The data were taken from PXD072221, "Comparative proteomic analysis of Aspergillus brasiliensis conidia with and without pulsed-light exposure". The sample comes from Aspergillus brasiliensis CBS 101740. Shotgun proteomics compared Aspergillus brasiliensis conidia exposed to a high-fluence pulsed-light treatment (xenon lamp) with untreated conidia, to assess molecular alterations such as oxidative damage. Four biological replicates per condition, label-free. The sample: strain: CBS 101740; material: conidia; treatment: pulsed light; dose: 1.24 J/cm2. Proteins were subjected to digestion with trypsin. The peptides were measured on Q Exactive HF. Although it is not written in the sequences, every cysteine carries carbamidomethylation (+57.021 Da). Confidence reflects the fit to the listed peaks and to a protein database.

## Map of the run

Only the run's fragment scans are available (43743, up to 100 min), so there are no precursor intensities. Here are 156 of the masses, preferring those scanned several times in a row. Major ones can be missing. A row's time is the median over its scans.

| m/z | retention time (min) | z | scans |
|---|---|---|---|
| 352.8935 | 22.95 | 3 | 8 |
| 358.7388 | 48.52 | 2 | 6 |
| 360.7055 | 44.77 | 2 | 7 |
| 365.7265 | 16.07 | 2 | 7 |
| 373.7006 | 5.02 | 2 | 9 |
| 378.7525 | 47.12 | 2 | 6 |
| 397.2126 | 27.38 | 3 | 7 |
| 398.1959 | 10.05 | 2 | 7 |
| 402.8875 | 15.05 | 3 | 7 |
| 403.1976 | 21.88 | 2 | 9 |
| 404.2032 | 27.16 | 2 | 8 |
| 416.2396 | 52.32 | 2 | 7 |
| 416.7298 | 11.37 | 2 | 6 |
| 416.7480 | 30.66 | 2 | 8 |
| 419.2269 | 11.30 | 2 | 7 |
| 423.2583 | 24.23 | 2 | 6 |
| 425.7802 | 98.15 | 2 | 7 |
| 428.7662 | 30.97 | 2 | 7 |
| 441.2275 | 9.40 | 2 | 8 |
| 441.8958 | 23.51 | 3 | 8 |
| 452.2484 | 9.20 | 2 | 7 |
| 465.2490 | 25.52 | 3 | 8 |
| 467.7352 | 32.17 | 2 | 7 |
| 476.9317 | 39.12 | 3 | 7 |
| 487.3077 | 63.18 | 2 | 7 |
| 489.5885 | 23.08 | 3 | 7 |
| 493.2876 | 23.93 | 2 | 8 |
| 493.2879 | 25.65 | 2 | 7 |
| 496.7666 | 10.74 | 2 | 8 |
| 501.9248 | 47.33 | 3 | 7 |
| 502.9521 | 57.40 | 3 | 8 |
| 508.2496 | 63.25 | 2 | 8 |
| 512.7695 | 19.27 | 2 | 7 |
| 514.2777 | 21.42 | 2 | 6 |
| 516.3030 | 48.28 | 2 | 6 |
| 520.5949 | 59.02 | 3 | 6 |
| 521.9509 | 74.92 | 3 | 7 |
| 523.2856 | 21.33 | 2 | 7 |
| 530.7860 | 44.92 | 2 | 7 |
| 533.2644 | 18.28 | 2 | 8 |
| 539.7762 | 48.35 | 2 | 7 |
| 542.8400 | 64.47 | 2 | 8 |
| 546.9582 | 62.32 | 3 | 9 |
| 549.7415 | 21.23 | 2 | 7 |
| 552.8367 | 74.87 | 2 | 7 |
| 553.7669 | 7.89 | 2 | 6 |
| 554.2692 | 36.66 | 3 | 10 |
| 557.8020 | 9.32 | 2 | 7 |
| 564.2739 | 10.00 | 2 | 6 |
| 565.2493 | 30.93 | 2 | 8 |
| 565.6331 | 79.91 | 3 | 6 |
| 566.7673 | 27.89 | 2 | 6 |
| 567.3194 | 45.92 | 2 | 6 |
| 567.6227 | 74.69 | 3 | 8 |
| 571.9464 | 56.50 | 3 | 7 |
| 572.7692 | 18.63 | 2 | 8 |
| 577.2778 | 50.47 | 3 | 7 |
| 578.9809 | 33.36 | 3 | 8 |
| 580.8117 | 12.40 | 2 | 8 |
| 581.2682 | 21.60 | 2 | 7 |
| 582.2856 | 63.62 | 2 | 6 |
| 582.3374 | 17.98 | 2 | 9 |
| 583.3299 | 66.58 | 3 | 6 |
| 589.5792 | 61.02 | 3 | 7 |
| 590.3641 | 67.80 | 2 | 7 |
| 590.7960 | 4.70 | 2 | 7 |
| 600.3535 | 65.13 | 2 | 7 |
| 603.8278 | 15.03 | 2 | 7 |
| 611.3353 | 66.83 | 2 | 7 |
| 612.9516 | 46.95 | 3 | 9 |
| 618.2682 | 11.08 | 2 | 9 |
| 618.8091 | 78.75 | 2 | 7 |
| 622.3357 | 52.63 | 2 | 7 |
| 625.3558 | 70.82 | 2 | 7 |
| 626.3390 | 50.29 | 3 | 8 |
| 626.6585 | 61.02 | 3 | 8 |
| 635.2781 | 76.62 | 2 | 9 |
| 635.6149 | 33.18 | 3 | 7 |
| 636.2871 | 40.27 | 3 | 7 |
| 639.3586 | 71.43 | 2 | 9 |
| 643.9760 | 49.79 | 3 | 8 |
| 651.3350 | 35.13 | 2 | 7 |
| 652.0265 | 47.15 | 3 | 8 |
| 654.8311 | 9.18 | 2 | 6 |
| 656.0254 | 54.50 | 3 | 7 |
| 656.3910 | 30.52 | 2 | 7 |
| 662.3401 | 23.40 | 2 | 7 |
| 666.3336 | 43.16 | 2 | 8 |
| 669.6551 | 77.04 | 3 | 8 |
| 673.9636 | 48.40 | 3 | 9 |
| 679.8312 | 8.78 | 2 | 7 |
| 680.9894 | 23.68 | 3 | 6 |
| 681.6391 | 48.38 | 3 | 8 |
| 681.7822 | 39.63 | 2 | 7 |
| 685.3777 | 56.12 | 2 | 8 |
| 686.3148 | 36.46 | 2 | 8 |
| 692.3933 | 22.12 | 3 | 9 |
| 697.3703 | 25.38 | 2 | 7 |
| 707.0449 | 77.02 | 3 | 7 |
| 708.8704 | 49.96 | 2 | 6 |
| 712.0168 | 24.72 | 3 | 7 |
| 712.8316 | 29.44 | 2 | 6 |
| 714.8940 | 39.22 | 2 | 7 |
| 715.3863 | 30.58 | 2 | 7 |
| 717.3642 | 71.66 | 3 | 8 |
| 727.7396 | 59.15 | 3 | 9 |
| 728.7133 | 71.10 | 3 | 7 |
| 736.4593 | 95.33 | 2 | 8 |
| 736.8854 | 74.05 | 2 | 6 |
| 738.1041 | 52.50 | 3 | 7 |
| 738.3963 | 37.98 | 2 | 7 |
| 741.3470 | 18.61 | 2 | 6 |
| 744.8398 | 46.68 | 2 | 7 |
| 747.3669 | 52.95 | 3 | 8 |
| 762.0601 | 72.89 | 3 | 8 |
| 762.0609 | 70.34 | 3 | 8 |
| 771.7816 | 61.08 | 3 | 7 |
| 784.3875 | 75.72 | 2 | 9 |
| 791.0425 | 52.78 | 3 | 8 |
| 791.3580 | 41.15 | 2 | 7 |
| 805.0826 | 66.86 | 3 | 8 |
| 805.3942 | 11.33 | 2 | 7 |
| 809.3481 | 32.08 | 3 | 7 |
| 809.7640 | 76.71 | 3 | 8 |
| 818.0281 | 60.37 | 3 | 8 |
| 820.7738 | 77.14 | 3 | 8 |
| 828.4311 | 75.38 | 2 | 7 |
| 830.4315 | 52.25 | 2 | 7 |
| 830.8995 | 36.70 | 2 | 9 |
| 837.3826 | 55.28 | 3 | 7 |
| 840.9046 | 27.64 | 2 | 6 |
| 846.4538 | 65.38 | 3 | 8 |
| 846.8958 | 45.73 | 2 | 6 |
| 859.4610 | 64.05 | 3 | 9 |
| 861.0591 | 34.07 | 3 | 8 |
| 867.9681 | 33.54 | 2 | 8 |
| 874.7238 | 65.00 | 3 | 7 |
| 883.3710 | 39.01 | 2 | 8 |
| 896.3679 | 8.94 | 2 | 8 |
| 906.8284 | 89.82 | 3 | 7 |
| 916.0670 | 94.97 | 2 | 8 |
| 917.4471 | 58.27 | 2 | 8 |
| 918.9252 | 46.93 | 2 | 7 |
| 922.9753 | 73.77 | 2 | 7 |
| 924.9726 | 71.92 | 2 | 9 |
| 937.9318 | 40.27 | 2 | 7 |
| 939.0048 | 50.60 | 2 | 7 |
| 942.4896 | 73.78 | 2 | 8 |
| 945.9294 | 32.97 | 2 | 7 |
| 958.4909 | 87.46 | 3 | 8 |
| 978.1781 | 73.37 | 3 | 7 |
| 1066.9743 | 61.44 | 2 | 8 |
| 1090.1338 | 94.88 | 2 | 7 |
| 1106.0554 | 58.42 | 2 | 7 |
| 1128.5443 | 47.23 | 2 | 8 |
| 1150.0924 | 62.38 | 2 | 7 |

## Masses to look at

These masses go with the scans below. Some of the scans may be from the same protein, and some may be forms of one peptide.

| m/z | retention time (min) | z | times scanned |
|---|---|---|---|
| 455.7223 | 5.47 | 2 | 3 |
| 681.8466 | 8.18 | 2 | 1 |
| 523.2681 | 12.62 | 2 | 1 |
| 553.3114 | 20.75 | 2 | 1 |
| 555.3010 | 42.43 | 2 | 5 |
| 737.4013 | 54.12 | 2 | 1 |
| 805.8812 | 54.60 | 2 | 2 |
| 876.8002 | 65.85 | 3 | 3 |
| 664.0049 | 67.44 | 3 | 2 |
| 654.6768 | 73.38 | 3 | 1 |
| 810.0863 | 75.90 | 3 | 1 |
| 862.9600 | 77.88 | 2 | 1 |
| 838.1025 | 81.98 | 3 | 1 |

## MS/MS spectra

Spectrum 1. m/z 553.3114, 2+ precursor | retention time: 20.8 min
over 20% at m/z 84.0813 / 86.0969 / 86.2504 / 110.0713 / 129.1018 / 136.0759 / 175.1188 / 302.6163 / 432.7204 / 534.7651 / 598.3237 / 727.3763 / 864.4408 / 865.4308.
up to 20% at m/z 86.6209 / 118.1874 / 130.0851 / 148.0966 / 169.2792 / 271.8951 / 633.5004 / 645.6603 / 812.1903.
Sequences that fit:
1. KIHEYLFR | very strong, 99%
Source protein: Plectin/eS10 N-terminal domain-containing protein (ASPBRDRAFT_205502, A0A1L9UNZ4)
Labelled peaks:
ion	m/z
imm K-NH3	84.0813
imm L/I	86.0969
imm H	110.0713
imm Y	136.0759
y1	175.1188
y6++	432.7204
y5	727.3763
y6	864.4408

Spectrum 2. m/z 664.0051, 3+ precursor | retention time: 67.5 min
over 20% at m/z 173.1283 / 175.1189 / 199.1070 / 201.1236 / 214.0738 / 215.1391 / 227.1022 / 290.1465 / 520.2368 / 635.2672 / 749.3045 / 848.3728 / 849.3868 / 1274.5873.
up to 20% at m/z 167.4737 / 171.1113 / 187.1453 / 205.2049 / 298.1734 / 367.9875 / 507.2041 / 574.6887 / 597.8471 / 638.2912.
Sequences that fit: no reliable match

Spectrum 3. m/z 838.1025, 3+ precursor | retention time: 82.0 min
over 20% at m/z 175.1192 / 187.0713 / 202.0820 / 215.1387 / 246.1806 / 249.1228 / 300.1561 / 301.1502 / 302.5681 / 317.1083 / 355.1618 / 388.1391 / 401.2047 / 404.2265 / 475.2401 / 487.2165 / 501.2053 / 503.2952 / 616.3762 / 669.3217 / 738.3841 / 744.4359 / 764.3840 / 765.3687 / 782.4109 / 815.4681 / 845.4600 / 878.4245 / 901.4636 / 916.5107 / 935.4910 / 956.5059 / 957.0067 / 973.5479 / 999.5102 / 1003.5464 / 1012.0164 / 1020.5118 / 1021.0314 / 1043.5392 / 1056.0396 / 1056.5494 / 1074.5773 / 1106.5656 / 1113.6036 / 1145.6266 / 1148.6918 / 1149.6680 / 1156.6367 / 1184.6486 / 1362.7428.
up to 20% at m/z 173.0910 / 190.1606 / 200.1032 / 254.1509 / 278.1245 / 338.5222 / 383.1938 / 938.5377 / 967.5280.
Sequences that fit:
1. NSPEQLIVASNDVAASTAQLVAASR | very strong, 99%
Source protein: Cytoskeleton assembly control protein Sla2 (ASPBRDRAFT_61705, A0A1L9V320)
Labelled peaks:
ion	m/z
y1	175.1192
b2	202.0820
internal TAQ	301.1502
internal SND	317.1083
internal PEQ	355.1618
y4	404.2265
y5	503.2952
y6	616.3762
b6	669.3217
y7	744.4359
b7-H2O	764.3840
b7-NH3	765.3687
b7	782.4109
y8	815.4681
y9	916.5107
b9-NH3	935.4910
y10	1003.5464
y11	1074.5773
y12	1145.6266

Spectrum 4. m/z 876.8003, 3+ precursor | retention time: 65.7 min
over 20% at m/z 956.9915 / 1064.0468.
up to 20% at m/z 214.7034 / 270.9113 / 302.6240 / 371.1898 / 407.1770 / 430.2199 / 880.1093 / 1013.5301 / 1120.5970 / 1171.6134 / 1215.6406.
Sequences that fit:
1. SLSTITIPETVVND(me)TDDRQIIQR | very weak, 10%
2. SLSTITIPETVVNDTD(me)DRQIIQR | very weak, 10%
3. SLSTITIPETVVNDTDD(me)RQIIQR | very weak, 10%
4. SLSTITIPE(me)TVVNDTDDRQIIQR | very weak, 5%
Source protein: aldehyde dehydrogenase (NAD(+)) (ASPBRDRAFT_50012, A0A1L9UZG1), if the peptide is right
Labelled peaks under the best match:
ion	m/z
b4-H2O	371.1898
y16++	956.9915
y17++	1013.5301
y18++	1064.0468
y19++	1120.5970

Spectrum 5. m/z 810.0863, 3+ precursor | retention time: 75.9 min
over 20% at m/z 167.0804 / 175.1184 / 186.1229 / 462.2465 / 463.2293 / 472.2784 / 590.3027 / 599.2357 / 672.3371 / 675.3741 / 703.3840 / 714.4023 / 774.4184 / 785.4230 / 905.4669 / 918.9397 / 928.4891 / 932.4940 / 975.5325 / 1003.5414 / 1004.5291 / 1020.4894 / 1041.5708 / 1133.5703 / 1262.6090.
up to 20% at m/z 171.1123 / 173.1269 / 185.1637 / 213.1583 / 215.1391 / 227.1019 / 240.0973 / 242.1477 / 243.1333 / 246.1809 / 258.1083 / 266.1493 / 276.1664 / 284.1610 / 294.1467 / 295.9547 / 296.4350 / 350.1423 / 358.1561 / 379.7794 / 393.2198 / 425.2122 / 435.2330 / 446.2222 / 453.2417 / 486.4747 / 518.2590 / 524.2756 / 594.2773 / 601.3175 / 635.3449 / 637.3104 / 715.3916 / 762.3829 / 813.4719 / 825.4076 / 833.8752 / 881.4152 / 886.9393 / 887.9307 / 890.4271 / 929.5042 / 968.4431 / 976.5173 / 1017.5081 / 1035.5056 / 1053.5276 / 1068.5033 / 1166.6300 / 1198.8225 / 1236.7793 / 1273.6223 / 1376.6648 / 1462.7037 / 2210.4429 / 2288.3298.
Sequences that fit:
1. EQGKPLNQASIELDMAIQWTR | strong, 90%
Source protein: aldehyde dehydrogenase (NAD(+)) (ASPBRDRAFT_50012, A0A1L9UZG1)
Labelled peaks:
ion	m/z
y1	175.1184
b2-H2O	240.0973
b2	258.1083
y2	276.1664
b4-H2O	425.2122
y7++	453.2417
y3	462.2465
b10-H2O++	518.2590
y4	590.3027
b6-H2O	635.3449
y5	703.3840
b14++	762.3829
y6	774.4184
y7	905.4669
y8	1020.4894
b10-H2O	1035.5056
b10	1053.5276
y9	1133.5703
b11	1166.6300
y10	1262.6090
Another precursor seems to contribute: VLPHDIPGTNNDIIDVLEPEVK/3 at m/z 809.76, with b2 213.1583, y2 246.1809, y4 472.2784, y5 601.3175, y6 714.4023, y7 813.4719

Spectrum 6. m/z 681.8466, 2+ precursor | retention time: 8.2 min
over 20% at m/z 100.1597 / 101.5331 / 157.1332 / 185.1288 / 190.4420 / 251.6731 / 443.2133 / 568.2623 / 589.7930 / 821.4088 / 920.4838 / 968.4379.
Sequences that fit:
1. ALEEVSNKTSER | strong, 90%
Source protein: Cytoskeleton assembly control protein Sla2 (ASPBRDRAFT_61705, A0A1L9V320)
Labelled peaks:
ion	m/z
a2	157.1332
b2	185.1288
b4	443.2133
y10++	589.7930
y7	821.4088
y8	920.4838

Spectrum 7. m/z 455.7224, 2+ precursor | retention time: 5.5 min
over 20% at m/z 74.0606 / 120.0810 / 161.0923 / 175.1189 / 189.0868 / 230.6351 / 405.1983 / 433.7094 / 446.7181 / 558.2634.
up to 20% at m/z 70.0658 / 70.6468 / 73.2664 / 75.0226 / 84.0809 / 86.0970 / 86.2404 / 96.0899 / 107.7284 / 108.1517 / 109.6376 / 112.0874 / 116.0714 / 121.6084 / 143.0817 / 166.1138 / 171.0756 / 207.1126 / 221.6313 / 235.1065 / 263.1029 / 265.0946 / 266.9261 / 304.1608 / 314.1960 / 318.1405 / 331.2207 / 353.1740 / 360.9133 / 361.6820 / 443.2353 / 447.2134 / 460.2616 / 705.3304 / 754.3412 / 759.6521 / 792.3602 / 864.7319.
Sequences that fit:
1. TSFDERR | strong, 95%
Source protein: aldehyde dehydrogenase (NAD(+)) (ASPBRDRAFT_50012, A0A1L9UZG1)
Labelled peaks:
ion	m/z
a1	74.0606
imm R-NH3	112.0874
imm F	120.0810
a2	161.0923
b2-H2O	171.0756
y1	175.1189
b2	189.0868
internal SF-CO	207.1126
internal SF	235.1065
internal FD	263.1029
y2-NH3	314.1960
b3-H2O	318.1405
y2	331.2207
y5++	361.6820
y6++	405.1983
y3-NH3	443.2353
p-H2O++	446.7181
p-NH3++	447.2134
y3	460.2616
y4-NH3	558.2634
y5-NH3	705.3304
y6-NH3	792.3602

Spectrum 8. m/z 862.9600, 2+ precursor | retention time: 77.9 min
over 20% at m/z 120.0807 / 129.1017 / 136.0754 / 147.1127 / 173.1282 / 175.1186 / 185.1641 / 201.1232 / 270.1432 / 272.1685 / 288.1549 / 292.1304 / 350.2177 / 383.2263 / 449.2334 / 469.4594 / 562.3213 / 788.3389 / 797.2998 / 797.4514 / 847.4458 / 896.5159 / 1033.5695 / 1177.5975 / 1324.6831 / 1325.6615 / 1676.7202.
Sequences that fit:
1. TVSIFSGSVADVLSNTK | very strong, 99%
Source protein: Cytoskeleton assembly control protein Sla2 (ASPBRDRAFT_61705, A0A1L9V320)
Labelled peaks:
ion	m/z
imm F	120.0807
y1-H2O	129.1017
y1	147.1127
a2	173.1282
b2	201.1232
b3-H2O	270.1432
b3	288.1549
internal FSG	292.1304
b4-H2O	383.2263
y4	449.2334
y5	562.3213
y8	847.4458
y10	1033.5695
y12	1177.5975
y13	1324.6831

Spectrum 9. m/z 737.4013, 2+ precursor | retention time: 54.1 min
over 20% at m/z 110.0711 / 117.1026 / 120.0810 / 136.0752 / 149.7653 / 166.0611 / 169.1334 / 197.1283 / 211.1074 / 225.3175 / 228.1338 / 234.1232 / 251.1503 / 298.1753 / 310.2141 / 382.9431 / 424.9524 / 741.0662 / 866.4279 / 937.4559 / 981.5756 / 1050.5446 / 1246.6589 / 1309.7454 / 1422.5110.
Sequences that fit:
1. VQPVLADEVQTFK | strong, 90%
Source protein: Cytoskeleton assembly control protein Sla2 (ASPBRDRAFT_61705, A0A1L9V320)
Labelled peaks:
ion	m/z
imm F	120.0810
b2-NH3	211.1074
b2	228.1338
internal PVL	310.2141
y7	866.4279
y8	937.4559
y9	1050.5446
y11	1246.6589

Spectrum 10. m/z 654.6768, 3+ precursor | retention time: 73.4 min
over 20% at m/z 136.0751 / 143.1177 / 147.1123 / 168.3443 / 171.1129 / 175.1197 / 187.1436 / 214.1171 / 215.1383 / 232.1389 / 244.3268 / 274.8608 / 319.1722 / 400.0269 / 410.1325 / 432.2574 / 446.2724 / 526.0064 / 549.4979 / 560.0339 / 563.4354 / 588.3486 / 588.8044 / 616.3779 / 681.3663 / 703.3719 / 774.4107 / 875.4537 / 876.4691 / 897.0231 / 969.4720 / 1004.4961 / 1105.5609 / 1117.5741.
Sequences that fit:
1. AVASSTNTLIETADGVISGR | very strong, 99%
Source protein: Cytoskeleton assembly control protein Sla2 (ASPBRDRAFT_61705, A0A1L9V320)
Labelled peaks:
ion	m/z
a2	143.1177
b2	171.1129
y1	175.1197
internal TL-CO	187.1436
internal TL	215.1383
y2	232.1389
y3	319.1722
y4	432.2574
y6	588.3486
y7	703.3719
y8	774.4107
y9	875.4537
y10	1004.4961
y11	1117.5741

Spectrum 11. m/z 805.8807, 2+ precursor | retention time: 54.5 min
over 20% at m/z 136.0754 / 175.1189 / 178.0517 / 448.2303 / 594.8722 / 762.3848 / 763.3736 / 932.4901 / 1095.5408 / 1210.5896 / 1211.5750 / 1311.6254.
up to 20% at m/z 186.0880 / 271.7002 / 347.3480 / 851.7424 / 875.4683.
Sequences that fit:
1. ANNTDYGLGASVWSR | very strong, 99%
Source protein: aldehyde dehydrogenase (NAD(+)) (ASPBRDRAFT_50012, A0A1L9UZG1)
Labelled peaks:
ion	m/z
imm Y	136.0754
y1	175.1189
b2	186.0880
y3	448.2303
y7	762.3848
y8	875.4683
y9	932.4901
y10	1095.5408
y11	1210.5896
y12	1311.6254

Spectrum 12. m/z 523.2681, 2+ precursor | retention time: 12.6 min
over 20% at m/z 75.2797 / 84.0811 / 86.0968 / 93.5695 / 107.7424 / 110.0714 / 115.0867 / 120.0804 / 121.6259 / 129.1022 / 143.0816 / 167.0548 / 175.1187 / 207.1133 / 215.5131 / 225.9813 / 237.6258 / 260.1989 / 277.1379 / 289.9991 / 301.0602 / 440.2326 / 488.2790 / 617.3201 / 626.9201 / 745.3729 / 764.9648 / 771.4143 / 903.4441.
Sequences that fit:
1. AASAQEAIER | strong, 90%
Source protein: Cytoskeleton assembly control protein Sla2 (ASPBRDRAFT_61705, A0A1L9V320)
Labelled peaks:
ion	m/z
imm L/I	86.0968
a2	115.0867
b2	143.0816
y1	175.1187
y4	488.2790
y5	617.3201
y6	745.3729
y8	903.4441

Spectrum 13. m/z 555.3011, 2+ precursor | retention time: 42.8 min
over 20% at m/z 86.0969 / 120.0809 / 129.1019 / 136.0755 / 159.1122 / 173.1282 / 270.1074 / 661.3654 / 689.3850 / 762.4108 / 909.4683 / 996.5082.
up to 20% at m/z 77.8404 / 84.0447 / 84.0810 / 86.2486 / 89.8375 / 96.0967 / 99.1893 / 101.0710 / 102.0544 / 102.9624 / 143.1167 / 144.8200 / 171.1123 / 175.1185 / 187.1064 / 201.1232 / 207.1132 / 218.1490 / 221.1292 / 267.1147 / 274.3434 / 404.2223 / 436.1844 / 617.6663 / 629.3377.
Sequences that fit:
1. ISFTGSIATGR | very strong, 99%
Source protein: aldehyde dehydrogenase (NAD(+)) (ASPBRDRAFT_50012, A0A1L9UZG1)
Labelled peaks:
ion	m/z
imm L/I	86.0969
imm F	120.0809
a2	173.1282
y1	175.1185
b2	201.1232
y4	404.2223
y7	661.3654
y8	762.4108
y9	909.4683
y10	996.5082

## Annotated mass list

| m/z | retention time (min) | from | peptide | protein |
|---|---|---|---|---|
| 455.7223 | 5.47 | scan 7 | TSFDERR | aldehyde dehydrogenase (NAD(+)) (A0A1L9UZG1) |
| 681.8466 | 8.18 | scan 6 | ALEEVSNKTSER | Cytoskeleton assembly control protein Sla2 (A0A1L9V320) |
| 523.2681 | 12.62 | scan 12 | AASAQEAIER | Cytoskeleton assembly control protein Sla2 (A0A1L9V320) |
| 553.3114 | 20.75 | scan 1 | KIHEYLFR | Plectin/eS10 N-terminal domain-containing protein (A0A1L9UNZ4) |
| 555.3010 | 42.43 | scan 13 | ISFTGSIATGR | aldehyde dehydrogenase (NAD(+)) (A0A1L9UZG1) |
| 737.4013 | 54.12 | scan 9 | VQPVLADEVQTFK | Cytoskeleton assembly control protein Sla2 (A0A1L9V320) |
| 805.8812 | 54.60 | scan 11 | ANNTDYGLGASVWSR | aldehyde dehydrogenase (NAD(+)) (A0A1L9UZG1) |
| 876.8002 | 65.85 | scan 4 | SLSTITIPETVVND(me)TDDRQIIQR (only a guess) | aldehyde dehydrogenase (NAD(+)) (A0A1L9UZG1), if the peptide is right |
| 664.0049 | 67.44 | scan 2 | unlabelled | - |
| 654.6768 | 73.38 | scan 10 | AVASSTNTLIETADGVISGR | Cytoskeleton assembly control protein Sla2 (A0A1L9V320) |
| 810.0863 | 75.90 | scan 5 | EQGKPLNQASIELDMAIQWTR | aldehyde dehydrogenase (NAD(+)) (A0A1L9UZG1) |
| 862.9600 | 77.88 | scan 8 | TVSIFSGSVADVLSNTK | Cytoskeleton assembly control protein Sla2 (A0A1L9V320) |
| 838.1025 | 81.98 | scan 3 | NSPEQLIVASNDVAASTAQLVAASR | Cytoskeleton assembly control protein Sla2 (A0A1L9V320) |

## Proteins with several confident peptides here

- Scans 3, 6, 8, 9, 10 and 12: 6 peptides of Cytoskeleton assembly control protein Sla2 (ASPBRDRAFT_61705, A0A1L9V320). These scans cover residues 50-62, 467-476, 565-576, 708-724 and 907-951 of its 1043 residues.
- Scans 5, 7, 11 and 13: 4 peptides of aldehyde dehydrogenase (NAD(+)) (ASPBRDRAFT_50012, A0A1L9UZG1). These scans cover residues 62-68, 92-112, 219-229 and 397-411 of its 473 residues. Scan 4 may belong here too.